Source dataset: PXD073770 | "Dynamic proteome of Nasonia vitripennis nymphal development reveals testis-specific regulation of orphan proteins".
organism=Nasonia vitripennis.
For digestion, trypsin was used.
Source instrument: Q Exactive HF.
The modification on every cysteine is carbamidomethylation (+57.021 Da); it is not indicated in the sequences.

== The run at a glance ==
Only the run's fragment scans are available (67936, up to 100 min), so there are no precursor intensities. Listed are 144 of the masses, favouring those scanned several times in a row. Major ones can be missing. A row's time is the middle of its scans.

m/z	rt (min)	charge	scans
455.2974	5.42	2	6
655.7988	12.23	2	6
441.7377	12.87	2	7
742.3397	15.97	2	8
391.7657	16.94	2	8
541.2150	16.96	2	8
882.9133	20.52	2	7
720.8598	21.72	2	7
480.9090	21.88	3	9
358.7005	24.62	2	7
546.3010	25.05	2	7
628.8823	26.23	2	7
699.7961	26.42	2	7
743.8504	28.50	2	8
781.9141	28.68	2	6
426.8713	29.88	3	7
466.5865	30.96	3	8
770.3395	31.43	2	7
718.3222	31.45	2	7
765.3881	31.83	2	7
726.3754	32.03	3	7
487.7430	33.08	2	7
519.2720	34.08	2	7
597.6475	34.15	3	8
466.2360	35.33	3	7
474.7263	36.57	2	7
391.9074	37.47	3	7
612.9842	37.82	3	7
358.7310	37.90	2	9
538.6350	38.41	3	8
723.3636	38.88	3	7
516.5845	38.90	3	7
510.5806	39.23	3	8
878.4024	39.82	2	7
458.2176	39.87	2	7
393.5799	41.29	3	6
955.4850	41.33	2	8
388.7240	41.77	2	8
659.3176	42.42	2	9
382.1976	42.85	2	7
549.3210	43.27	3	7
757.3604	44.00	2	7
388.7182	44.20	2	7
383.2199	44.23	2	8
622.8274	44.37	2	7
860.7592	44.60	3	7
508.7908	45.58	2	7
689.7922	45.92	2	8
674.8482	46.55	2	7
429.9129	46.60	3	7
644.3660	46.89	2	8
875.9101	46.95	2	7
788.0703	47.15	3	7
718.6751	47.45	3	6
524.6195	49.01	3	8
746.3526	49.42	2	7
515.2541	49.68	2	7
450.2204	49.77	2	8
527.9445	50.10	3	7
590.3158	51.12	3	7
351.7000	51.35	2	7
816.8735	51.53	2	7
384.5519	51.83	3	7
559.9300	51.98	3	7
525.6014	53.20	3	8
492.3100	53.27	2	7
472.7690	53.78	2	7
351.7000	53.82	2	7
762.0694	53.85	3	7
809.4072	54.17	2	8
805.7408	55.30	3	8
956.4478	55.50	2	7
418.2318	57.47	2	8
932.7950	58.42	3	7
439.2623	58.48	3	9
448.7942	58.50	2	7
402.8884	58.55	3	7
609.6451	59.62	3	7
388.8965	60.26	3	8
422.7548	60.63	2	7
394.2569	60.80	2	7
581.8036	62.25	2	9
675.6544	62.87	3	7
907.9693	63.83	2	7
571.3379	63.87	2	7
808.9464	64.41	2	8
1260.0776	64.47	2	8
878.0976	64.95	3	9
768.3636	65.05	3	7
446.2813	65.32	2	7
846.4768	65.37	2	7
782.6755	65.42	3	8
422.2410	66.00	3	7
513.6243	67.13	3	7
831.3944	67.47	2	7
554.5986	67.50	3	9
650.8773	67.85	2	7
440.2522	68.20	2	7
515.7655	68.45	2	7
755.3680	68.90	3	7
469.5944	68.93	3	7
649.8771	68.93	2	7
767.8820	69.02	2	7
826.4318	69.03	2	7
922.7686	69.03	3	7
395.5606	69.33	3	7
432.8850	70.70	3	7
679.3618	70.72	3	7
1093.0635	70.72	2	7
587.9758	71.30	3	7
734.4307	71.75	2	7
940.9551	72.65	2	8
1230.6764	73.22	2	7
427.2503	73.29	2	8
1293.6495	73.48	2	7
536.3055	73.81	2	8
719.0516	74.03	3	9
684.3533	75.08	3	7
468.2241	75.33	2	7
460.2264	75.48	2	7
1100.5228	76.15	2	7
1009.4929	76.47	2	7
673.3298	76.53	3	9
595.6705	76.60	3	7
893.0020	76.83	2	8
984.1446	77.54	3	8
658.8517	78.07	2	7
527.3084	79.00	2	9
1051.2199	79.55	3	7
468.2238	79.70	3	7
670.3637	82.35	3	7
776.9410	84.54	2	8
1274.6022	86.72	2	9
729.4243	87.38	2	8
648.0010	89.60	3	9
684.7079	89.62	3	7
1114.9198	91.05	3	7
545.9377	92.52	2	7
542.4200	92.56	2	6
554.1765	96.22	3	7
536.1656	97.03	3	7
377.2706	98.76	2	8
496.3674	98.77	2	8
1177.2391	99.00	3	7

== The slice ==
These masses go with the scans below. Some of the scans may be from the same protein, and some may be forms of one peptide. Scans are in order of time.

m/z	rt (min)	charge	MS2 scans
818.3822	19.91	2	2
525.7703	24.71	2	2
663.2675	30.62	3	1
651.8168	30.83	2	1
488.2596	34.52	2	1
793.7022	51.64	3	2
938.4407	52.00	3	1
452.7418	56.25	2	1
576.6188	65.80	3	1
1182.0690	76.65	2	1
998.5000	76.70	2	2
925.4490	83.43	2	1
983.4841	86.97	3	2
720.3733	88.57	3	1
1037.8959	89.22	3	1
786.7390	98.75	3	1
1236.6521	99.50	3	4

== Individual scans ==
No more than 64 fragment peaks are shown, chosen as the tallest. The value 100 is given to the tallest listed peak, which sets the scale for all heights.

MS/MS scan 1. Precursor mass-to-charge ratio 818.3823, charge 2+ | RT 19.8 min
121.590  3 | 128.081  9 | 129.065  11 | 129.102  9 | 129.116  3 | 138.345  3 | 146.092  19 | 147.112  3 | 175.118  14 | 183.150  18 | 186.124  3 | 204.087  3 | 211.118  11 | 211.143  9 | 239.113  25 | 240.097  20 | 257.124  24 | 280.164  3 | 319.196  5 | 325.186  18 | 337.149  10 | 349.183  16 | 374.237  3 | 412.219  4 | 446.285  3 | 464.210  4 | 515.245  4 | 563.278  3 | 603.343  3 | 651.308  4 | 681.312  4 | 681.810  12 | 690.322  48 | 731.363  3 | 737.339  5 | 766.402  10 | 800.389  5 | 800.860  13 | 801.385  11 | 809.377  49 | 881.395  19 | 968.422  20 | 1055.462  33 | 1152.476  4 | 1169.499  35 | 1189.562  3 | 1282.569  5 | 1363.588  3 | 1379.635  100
Sequences that fit:
1. QQPLNSSGSSSVDSSR, probability 0.99
Annotated peaks:
175.12: y1+
349.18: y3+
464.21: y4+
563.28: y5+
737.34: y7+
881.40: y9+
968.42: y10+
1055.46: y11+
1169.50: y12+
1282.57: y13+
1379.64: y14+
690.32: y14++
257.12: b2+
1152.48: y12-NH3+
681.31: y14-H2O++
681.81: y14-NH3++
239.11: b2-H2O+
240.10: b2-NH3+
337.15: b3-NH3+
651.31: b6-NH3+
809.38: prec-H2O++
183.15: int PL-CO
211.14: int PL
325.19: int PLN
412.22: int PLNS

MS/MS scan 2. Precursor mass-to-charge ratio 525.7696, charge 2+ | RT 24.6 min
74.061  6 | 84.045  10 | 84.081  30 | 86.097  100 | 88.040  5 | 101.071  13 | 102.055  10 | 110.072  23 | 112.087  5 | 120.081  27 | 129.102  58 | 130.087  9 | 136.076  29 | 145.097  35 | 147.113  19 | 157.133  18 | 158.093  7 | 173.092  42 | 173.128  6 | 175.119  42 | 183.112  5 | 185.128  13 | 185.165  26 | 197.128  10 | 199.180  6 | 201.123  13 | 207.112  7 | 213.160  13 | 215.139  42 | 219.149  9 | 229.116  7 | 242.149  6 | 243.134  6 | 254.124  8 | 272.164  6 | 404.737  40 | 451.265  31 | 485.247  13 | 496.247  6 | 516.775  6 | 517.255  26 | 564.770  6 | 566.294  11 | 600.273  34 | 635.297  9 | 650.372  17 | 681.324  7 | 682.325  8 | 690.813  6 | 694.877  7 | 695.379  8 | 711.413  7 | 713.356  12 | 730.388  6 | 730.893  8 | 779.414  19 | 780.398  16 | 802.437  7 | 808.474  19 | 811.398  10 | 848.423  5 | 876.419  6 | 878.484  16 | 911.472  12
Sequences that fit:
1. NRVDDLYR, probability 0.99
Annotated peaks:
175.12: y1+
451.27: y3+
566.29: y4+
681.32: y5+
780.40: y6+
485.25: b4+
600.27: b5+
713.36: b6+
876.42: b7+
158.09: y1-NH3+
254.12: b2-NH3+
848.42: a7+
517.26: prec-NH3++
86.10: Imm-L/I
88.04: Imm-D
112.09: Imm-R-NH3
136.08: Imm-Y

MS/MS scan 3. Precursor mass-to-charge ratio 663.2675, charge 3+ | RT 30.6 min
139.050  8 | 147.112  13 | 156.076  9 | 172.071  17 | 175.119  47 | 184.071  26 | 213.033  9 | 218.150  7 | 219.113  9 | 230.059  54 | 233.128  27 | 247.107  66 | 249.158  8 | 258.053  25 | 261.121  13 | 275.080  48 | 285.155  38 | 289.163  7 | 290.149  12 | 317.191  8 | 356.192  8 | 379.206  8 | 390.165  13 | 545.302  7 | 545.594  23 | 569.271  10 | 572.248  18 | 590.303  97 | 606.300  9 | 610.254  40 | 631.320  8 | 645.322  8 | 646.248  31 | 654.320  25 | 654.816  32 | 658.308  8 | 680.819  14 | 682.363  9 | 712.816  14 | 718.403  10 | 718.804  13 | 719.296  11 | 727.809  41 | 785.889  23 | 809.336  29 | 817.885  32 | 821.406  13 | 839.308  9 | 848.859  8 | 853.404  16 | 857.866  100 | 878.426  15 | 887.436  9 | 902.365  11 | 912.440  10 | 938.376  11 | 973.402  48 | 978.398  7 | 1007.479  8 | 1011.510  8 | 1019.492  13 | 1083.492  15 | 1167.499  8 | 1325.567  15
Sequences that fit: no reliable match
Part of the spectrum fits: NGLAPLHM(+15.99)ASQGDHIDAAR [z=3] - b2+ 172.07, y1+ 175.12, b3+ 285.16, y3+ 317.19, b4+ 356.19, y5+ 545.30, y6+ 682.36

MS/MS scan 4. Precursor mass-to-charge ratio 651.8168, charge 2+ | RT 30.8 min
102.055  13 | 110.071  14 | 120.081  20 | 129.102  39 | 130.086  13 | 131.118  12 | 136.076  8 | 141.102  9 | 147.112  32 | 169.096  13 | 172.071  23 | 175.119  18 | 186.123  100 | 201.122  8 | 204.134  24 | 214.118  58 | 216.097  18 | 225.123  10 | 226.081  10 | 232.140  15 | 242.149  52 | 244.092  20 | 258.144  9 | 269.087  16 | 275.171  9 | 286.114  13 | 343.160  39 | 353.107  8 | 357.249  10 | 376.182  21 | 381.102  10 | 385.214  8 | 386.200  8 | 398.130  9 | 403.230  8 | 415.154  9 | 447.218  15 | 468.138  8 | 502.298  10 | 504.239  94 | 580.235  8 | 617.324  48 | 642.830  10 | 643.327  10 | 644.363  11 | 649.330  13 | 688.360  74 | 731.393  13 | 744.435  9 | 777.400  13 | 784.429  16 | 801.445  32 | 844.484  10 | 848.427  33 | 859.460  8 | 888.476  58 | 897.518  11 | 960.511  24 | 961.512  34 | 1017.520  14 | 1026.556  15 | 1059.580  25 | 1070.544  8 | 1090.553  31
Sequences that fit:
1. GNNESLAIGAGDGK, probability 0.99
Annotated peaks:
147.11: y1+
204.13: y2+
376.18: y4+
447.22: y5+
504.24: y6+
617.32: y7+
688.36: y8+
801.45: y9+
888.48: y10+
1017.52: y11+
172.07: b2+
286.11: b3+
415.15: b4+
129.10: y1-H2O+
130.09: y1-NH3+
186.12: y2-H2O+
269.09: b3-NH3+
398.13: b4-NH3+
242.15: int AIG
244.09: int AGD
102.06: Imm-E
Looks chimeric with: NVELAQM(+15.99)VQQK [z=2] - b2+ 214.12, y2+ 275.17, b3+ 343.16, y3+ 403.23, y4+ 502.30, y5+ 649.33, y7+ 848.43, y8+ 961.51, y9+ 1090.55

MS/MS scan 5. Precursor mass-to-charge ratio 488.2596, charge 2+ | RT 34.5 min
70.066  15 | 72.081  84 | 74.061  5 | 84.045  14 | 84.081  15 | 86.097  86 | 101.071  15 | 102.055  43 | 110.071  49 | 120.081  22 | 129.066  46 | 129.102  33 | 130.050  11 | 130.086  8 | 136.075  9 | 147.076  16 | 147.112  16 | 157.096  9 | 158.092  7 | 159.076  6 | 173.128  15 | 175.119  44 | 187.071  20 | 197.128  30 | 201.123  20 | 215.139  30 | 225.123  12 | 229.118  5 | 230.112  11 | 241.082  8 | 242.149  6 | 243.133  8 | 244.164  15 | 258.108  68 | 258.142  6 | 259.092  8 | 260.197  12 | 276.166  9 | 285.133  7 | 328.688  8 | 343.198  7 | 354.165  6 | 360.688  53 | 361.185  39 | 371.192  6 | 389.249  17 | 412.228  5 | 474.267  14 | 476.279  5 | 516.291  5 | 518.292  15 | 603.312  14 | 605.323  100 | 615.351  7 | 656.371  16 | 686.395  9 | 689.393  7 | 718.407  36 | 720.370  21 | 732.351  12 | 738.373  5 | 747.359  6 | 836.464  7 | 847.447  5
Sequences that fit:
1. AGEISELTR, probability 0.99
Annotated peaks:
175.12: y1+
276.17: y2+
389.25: y3+
518.29: y4+
605.32: y5+
718.41: y6+
847.45: y7+
129.07: b2+
258.11: b3+
371.19: b4+
158.09: y1-NH3+
101.07: a2+
230.11: a3+
343.20: a4+
74.06: Imm-T
84.05: Imm-E-H2O
86.10: Imm-L/I
102.06: Imm-E
Looks chimeric with: ELEELGER [z=2] - b2+ 243.13, y3+ 361.19, y4+ 474.27, y5+ 603.31, y6+ 732.35

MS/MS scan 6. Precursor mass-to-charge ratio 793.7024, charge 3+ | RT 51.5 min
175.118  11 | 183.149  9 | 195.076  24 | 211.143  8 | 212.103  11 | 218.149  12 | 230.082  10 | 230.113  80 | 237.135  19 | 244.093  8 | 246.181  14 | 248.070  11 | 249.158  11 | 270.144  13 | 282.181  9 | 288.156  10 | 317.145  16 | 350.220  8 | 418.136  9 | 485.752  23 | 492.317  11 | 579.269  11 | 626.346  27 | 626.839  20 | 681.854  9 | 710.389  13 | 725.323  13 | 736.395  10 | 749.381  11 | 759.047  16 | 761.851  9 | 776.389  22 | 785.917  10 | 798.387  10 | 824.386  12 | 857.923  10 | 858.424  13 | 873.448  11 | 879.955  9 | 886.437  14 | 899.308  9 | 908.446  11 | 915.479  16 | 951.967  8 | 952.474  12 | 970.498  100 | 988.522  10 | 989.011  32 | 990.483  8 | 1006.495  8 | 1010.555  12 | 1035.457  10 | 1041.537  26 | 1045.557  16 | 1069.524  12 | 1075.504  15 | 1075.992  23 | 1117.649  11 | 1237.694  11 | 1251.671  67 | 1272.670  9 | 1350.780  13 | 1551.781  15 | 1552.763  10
Sequences that fit:
1. TQSCSTYGNEPLAPHEDFVVK, probability 0.99
Annotated peaks:
246.18: y2+
492.32: y4+
736.40: y6+
873.45: y7+
970.50: y8+
485.75: y8++
1041.54: y9+
1251.67: y11+
626.35: y11++
1551.78: y14+
776.39: y14++
857.92: y15++
908.45: y16++
951.97: y17++
1075.50: y19++
230.11: b2+
317.15: b3+
681.85: y12-H2O++
212.10: b2-H2O+
183.15: int PL-CO
211.14: int PL
244.09: int NE
248.07: int SC
282.18: int PLA
725.32: int PHEDFV
858.42: y15++ M+1
952.47: y17++ M+1

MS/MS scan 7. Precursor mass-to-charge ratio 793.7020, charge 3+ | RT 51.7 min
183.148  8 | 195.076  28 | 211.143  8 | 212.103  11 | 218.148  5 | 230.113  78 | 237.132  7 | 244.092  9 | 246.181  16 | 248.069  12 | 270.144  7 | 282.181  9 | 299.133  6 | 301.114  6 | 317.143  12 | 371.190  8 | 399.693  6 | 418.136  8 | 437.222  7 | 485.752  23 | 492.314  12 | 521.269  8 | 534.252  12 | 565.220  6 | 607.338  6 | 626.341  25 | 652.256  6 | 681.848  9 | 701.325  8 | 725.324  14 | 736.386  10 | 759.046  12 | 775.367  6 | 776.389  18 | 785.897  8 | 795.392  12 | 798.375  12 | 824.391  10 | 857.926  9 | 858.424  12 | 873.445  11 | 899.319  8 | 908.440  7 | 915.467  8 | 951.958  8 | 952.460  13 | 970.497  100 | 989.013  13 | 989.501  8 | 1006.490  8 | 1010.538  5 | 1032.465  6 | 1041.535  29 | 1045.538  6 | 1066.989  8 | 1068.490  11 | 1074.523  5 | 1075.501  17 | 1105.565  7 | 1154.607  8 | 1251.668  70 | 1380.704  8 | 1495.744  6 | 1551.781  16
Same precursor as scan 6 and at about the same time. Shared peaks include that scan's y11+, y11++, y14+, y14++, y15++, y16++, y17++ and y19++.
Sequences that fit:
1. TQSCSTYGNEPLAPHEDFVVK, probability 0.99
Annotated peaks:
246.18: y2+
492.31: y4+
607.34: y5+
736.39: y6+
873.45: y7+
437.22: y7++
970.50: y8+
485.75: y8++
1041.54: y9+
521.27: y9++
1154.61: y10+
1251.67: y11+
626.34: y11++
1380.70: y12+
1551.78: y14+
776.39: y14++
857.93: y15++
908.44: y16++
951.96: y17++
1075.50: y19++
230.11: b2+
317.14: b3+
681.85: y12-H2O++
1066.99: y19-NH3++
212.10: b2-H2O+
299.13: b3-H2O+
183.15: int PL-CO
211.14: int PL
244.09: int NE
248.07: int SC
282.18: int PLA
301.11: int GNE
725.32: int PHEDFV
858.42: y15++ M+1
952.46: y17++ M+1

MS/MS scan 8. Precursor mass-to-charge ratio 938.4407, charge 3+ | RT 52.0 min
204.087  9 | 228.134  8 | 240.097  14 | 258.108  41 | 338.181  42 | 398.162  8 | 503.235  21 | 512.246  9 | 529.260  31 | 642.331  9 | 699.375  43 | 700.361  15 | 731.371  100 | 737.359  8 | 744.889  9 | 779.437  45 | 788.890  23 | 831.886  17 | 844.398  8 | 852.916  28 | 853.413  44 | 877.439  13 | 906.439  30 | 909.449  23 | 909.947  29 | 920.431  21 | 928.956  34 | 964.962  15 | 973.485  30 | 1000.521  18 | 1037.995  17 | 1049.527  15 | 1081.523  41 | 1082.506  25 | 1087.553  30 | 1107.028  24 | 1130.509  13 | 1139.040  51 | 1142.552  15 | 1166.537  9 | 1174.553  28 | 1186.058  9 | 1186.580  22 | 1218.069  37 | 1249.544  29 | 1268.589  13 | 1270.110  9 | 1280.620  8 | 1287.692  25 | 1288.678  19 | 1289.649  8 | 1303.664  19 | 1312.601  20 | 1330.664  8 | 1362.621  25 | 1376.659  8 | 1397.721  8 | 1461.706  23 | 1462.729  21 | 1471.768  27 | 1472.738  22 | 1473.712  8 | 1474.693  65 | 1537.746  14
Sequences that fit:
1. TSSTSADSEQIQDPEVLSM(+15.99)SEELRR selected as M+2, probability 0.99
Annotated peaks:
512.25: y8++
731.37: y12++
788.89: y13++
852.92: y14++
909.45: y15++
973.49: y16++
1038.00: y17++
1081.52: y18++
1139.04: y19++
1174.55: y20++
1218.07: y21++
1268.59: y22++
503.24: y8-H2O++
699.38: y12-CH4SO++
844.40: y14-NH3++
964.96: y16-NH3++
1049.53: y18-CH4SO++
1107.03: y19-CH4SO++
1130.51: y19-NH3++
1142.55: y20-CH4SO++
258.11: b3-H2O+
853.41: y14++ M+1
909.95: y15++ M+1

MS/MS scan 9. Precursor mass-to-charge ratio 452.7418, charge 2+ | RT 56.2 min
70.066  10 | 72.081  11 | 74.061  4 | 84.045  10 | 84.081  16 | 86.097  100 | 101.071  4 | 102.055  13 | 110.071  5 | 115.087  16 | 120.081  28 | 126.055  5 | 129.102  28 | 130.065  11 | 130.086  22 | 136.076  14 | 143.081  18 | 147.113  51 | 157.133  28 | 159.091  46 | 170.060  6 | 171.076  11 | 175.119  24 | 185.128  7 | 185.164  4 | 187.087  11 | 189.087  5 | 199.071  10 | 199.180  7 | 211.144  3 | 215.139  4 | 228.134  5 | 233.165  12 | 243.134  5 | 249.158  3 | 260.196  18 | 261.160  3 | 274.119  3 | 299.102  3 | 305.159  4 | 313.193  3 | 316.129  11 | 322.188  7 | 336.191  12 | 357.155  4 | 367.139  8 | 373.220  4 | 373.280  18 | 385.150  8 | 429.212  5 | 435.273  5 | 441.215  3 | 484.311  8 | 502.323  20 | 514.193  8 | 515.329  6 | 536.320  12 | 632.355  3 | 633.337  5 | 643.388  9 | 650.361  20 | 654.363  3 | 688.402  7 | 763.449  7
Sequences that fit:
1. ESWELIK, probability 0.99
Annotated peaks:
147.11: y1+
260.20: y2+
373.28: y3+
502.32: y4+
688.40: y5+
129.10: y1-H2O+
130.09: y1-NH3+
484.31: y4-H2O+
336.19: y5-NH3++
199.07: b2-H2O+
385.15: b3-H2O+
514.19: b4-H2O+
102.06: a1+
189.09: a2+
215.14: int EL-CO
243.13: int EL
274.12: int SW
316.13: int WE
429.21: int WEL
84.05: Imm-E-H2O
84.08: Imm-K-NH3
86.10: Imm-L/I
159.09: Imm-W
Looks chimeric with: AALNTLFR [z=2] - b2+ 143.08, y1+ 175.12, y2+ 322.19, y3+ 435.27, y4+ 536.32, y5+ 650.36, y6+ 763.45

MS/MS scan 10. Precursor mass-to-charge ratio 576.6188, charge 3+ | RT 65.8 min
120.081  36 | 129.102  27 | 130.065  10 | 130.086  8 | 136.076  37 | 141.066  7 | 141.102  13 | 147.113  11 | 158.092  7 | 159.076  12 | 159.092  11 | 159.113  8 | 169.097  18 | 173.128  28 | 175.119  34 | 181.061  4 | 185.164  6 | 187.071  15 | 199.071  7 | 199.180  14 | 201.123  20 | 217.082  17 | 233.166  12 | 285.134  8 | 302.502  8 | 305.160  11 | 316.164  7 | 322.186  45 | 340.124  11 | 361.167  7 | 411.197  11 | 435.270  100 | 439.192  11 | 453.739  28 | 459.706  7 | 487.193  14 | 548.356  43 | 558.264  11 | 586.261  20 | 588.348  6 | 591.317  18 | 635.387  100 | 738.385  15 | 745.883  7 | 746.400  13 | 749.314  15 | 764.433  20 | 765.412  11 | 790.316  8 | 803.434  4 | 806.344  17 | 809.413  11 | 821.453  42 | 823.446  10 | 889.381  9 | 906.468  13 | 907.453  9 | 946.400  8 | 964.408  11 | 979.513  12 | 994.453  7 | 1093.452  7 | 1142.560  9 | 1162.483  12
Sequences that fit:
1. VSDHFYGTGESLLFR, probability 0.99
Annotated peaks:
175.12: y1+
322.19: y2+
435.27: y3+
548.36: y4+
635.39: y5+
764.43: y6+
821.45: y7+
979.51: y9+
439.19: b4+
586.26: b5+
749.31: b6+
806.34: b7+
964.41: b9+
1093.45: b10+
158.09: y1-NH3+
305.16: y2-NH3+
803.43: y7-H2O+
169.10: b2-H2O+
889.38: b8-H2O+
946.40: b9-H2O+
1162.48: b11-H2O+
159.11: a2+
411.20: a4+
558.26: a5+
141.07: int GT-H2O
159.08: int GT
173.13: int SL-CO
187.07: int GE
199.07: int ES-H2O
201.12: int SL
217.08: int ES
285.13: int HF
340.12: int SDH
487.19: int SDHF
120.08: Imm-F
136.08: Imm-Y

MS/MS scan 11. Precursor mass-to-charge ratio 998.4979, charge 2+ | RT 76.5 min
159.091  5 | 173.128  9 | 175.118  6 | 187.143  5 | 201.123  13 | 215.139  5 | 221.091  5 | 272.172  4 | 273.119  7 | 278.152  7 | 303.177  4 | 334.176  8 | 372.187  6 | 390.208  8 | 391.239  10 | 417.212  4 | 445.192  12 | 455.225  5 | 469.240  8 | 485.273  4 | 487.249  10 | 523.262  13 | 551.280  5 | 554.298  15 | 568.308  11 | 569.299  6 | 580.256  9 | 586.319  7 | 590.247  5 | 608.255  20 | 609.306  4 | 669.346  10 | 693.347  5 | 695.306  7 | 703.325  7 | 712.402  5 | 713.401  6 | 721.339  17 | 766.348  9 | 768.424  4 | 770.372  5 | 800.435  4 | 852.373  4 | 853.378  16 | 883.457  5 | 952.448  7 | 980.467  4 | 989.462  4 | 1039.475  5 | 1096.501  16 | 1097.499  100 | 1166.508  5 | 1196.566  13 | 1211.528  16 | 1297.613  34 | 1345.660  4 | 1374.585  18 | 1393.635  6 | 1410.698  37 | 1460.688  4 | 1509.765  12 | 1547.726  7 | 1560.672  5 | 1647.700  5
Sequences that fit:
1. GYILSDTDTDLSPELTPR selected as M+3, probability 0.30
Annotated peaks:
175.12: y1+
272.17: y2+
712.40: y6+
221.09: b2+
334.18: b3+
721.34: y13-H2O++
713.40: y6+ M+1

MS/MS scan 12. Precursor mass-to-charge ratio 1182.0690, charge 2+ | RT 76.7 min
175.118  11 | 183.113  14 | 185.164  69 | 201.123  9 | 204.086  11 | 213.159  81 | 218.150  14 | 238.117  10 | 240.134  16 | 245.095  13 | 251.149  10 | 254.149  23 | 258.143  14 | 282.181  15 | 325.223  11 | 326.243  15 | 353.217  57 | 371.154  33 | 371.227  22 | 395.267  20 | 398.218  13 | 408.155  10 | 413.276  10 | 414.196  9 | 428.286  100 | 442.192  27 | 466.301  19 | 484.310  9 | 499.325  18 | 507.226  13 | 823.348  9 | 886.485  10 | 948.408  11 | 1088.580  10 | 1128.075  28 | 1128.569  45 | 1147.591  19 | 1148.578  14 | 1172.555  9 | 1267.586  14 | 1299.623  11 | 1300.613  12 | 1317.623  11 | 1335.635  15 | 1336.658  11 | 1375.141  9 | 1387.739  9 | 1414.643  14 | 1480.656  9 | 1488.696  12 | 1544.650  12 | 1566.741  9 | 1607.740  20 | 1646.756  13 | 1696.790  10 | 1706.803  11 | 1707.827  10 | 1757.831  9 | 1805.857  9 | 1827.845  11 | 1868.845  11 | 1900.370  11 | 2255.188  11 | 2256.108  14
Sequences that fit: unknown

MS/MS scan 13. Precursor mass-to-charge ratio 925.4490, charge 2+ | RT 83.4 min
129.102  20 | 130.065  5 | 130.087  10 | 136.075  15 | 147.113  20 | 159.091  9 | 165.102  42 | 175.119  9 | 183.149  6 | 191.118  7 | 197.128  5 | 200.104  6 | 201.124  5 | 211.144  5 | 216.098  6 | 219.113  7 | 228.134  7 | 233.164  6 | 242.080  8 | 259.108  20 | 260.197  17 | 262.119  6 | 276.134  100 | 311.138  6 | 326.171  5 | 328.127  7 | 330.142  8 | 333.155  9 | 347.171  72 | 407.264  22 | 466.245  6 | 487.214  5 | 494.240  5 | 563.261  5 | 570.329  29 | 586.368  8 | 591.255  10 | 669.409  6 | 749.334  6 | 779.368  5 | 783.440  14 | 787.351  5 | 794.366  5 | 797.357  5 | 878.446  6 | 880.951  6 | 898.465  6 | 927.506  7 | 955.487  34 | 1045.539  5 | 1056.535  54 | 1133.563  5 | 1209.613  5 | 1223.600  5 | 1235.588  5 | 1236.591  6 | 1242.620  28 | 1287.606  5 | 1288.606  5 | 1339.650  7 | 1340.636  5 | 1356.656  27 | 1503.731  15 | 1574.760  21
Sequences that fit:
1. FQAFNWTGDNVYFIK, probability 0.99
Annotated peaks:
147.11: y1+
260.20: y2+
407.26: y3+
570.33: y4+
783.44: y6+
898.47: y7+
955.49: y8+
1056.54: y9+
1242.62: y10+
1356.66: y11+
1503.73: y12+
1574.76: y13+
276.13: b2+
347.17: b3+
494.24: b4+
794.37: b6+
129.10: y1-H2O+
130.09: y1-NH3+
779.37: y13-NH3++
259.11: b2-NH3+
330.14: b3-NH3+
591.26: b5-NH3+
466.25: a4+
191.12: int AF-CO
200.10: int QA
219.11: int AF
262.12: int FN
311.14: int YF
333.16: int AFN
136.08: Imm-Y
159.09: Imm-W

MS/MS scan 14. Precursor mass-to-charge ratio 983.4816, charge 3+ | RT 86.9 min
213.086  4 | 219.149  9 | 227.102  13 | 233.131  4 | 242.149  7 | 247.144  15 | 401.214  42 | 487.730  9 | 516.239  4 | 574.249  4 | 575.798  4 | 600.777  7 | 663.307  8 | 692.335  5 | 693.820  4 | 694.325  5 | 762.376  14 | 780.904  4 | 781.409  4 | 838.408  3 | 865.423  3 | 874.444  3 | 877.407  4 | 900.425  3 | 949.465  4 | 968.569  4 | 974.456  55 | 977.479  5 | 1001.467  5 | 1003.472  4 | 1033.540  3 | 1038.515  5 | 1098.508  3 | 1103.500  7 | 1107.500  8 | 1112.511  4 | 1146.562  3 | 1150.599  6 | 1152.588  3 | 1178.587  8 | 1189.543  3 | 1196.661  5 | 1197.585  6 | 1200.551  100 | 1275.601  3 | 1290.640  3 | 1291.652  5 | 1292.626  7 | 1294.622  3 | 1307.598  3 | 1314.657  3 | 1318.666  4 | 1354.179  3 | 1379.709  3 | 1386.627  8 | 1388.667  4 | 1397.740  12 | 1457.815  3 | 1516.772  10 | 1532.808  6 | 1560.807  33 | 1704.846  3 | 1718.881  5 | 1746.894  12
Sequences that fit: not identified

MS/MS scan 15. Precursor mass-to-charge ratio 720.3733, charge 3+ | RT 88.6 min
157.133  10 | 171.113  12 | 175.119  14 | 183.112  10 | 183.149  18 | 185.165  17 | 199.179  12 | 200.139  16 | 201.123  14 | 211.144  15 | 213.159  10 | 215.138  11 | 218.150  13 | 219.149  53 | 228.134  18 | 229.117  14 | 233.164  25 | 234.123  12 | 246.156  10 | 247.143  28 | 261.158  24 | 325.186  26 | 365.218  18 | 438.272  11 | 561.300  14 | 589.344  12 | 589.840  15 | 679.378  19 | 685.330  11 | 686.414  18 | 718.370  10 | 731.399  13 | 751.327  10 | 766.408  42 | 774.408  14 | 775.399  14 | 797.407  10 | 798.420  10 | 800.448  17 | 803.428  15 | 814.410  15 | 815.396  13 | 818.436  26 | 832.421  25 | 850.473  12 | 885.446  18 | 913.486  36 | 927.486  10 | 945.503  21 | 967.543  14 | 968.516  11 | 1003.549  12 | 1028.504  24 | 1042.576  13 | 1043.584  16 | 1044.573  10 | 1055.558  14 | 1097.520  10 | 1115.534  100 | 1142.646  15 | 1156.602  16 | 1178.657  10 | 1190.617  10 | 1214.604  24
Sequences that fit:
1. VFSSSPINLVSDFSSNLFAK, probability 0.99
Annotated peaks:
218.15: y2+
365.22: y3+
183.11: y3++
679.38: y6+
766.41: y7+
913.49: y8+
1028.50: y9+
1115.53: y10+
1214.60: y11+
247.14: b2+
718.37: b7+
832.42: b8+
945.50: b9+
1044.57: b10+
200.14: y2-H2O+
201.12: y2-NH3+
1097.52: y10-H2O+
814.41: b8-H2O+
815.40: b8-NH3+
927.49: b9-H2O+
219.15: a2+
183.15: int PI-CO
185.17: int LV-CO
211.14: int PI
213.16: int LV
228.13: int IN
233.16: int LF-CO
261.16: int LF
325.19: int PIN
438.27: int PINL

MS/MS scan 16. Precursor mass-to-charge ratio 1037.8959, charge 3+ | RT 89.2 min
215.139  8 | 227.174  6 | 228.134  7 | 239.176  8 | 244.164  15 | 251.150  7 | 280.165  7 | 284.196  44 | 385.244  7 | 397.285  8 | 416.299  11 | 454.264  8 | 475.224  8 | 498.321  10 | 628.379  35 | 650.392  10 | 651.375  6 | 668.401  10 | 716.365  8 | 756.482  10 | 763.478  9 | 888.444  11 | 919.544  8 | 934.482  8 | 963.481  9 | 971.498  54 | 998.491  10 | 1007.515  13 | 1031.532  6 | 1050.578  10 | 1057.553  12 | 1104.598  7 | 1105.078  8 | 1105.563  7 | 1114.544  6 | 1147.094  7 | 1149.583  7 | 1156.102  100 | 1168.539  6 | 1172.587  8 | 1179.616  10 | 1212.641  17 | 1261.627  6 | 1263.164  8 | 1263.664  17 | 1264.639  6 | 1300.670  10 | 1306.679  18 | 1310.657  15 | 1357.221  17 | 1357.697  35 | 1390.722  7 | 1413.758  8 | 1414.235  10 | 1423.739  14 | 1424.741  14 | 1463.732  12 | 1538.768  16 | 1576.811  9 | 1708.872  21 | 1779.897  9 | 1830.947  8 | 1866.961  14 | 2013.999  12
Sequences that fit: no confident match

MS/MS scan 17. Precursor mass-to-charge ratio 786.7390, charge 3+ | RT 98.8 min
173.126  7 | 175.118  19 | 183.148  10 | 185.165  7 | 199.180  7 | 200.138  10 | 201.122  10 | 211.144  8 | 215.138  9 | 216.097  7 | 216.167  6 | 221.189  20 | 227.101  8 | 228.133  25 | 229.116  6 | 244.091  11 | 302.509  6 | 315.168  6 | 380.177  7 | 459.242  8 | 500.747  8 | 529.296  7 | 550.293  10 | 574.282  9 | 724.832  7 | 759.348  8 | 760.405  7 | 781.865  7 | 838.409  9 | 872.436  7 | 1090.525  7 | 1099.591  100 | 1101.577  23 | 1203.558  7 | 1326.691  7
Sequences that fit: unknown

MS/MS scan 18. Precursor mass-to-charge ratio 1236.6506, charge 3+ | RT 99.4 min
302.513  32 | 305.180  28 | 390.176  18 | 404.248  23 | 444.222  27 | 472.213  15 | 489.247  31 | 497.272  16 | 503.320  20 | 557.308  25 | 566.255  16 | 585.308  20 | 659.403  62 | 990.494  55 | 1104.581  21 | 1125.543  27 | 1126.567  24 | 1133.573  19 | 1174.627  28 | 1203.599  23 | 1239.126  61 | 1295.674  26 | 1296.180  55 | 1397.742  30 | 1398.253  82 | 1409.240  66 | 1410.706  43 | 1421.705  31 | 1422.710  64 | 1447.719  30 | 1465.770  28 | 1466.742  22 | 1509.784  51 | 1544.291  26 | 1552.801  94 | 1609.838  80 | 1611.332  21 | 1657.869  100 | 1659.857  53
Sequences that fit: none found

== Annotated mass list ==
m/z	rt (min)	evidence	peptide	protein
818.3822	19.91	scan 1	QQPLNSSGSSSVDSSR	Oxidation resistance protein 1 (A0A7M7M1R0)
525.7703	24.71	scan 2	NRVDDLYR	Oxidation resistance protein 1 (A0A7M7M1R0)
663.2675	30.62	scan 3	unlabelled	-
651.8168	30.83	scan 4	GNNESLAIGAGDGK	Oxidation resistance protein 1 (A0A7M7M1R0)
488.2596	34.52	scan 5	AGEISELTR	Oxidation resistance protein 1 (A0A7M7M1R0)
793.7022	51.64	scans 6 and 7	TQSCSTYGNEPLAPHEDFVVK	Oxidation resistance protein 1 (A0A7M7M1R0)
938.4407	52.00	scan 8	TSSTSADSEQIQDPEVLSM(+15.99)SEELRR selected as M+2	Oxidation resistance protein 1 (A0A7M7M1R0)
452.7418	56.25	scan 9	ESWELIK	Oxidation resistance protein 1 (A0A7M7M1R0)
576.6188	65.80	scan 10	VSDHFYGTGESLLFR	Oxidation resistance protein 1 (A0A7M7M1R0)
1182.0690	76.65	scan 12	unlabelled	-
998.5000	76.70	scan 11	GYILSDTDTDLSPELTPR selected as M+3 (only a guess)	Oxidation resistance protein 1 (A0A7M7M1R0), if the peptide is right
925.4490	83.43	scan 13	FQAFNWTGDNVYFIK	Oxidation resistance protein 1 (A0A7M7M1R0)
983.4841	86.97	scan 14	unlabelled	-
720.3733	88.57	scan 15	VFSSSPINLVSDFSSNLFAK	Oxidation resistance protein 1 (A0A7M7M1R0)
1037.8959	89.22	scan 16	unlabelled	-
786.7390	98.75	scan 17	unlabelled	-
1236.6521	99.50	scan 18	unlabelled	-

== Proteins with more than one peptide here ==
- Scans 1, 2, 4, 5, 6, 7, 8, 9, 10, 13 and 15: 10 peptides of Oxidation resistance protein 1 (A0A7M7M1R0). These scans cover residues 827-846, 894-909, 993-1000, 1059-1074, 1086-1110, 1206-1220, 1225-1253 and 1267-1287 of its 1295 residues. Scan 11 may belong here too.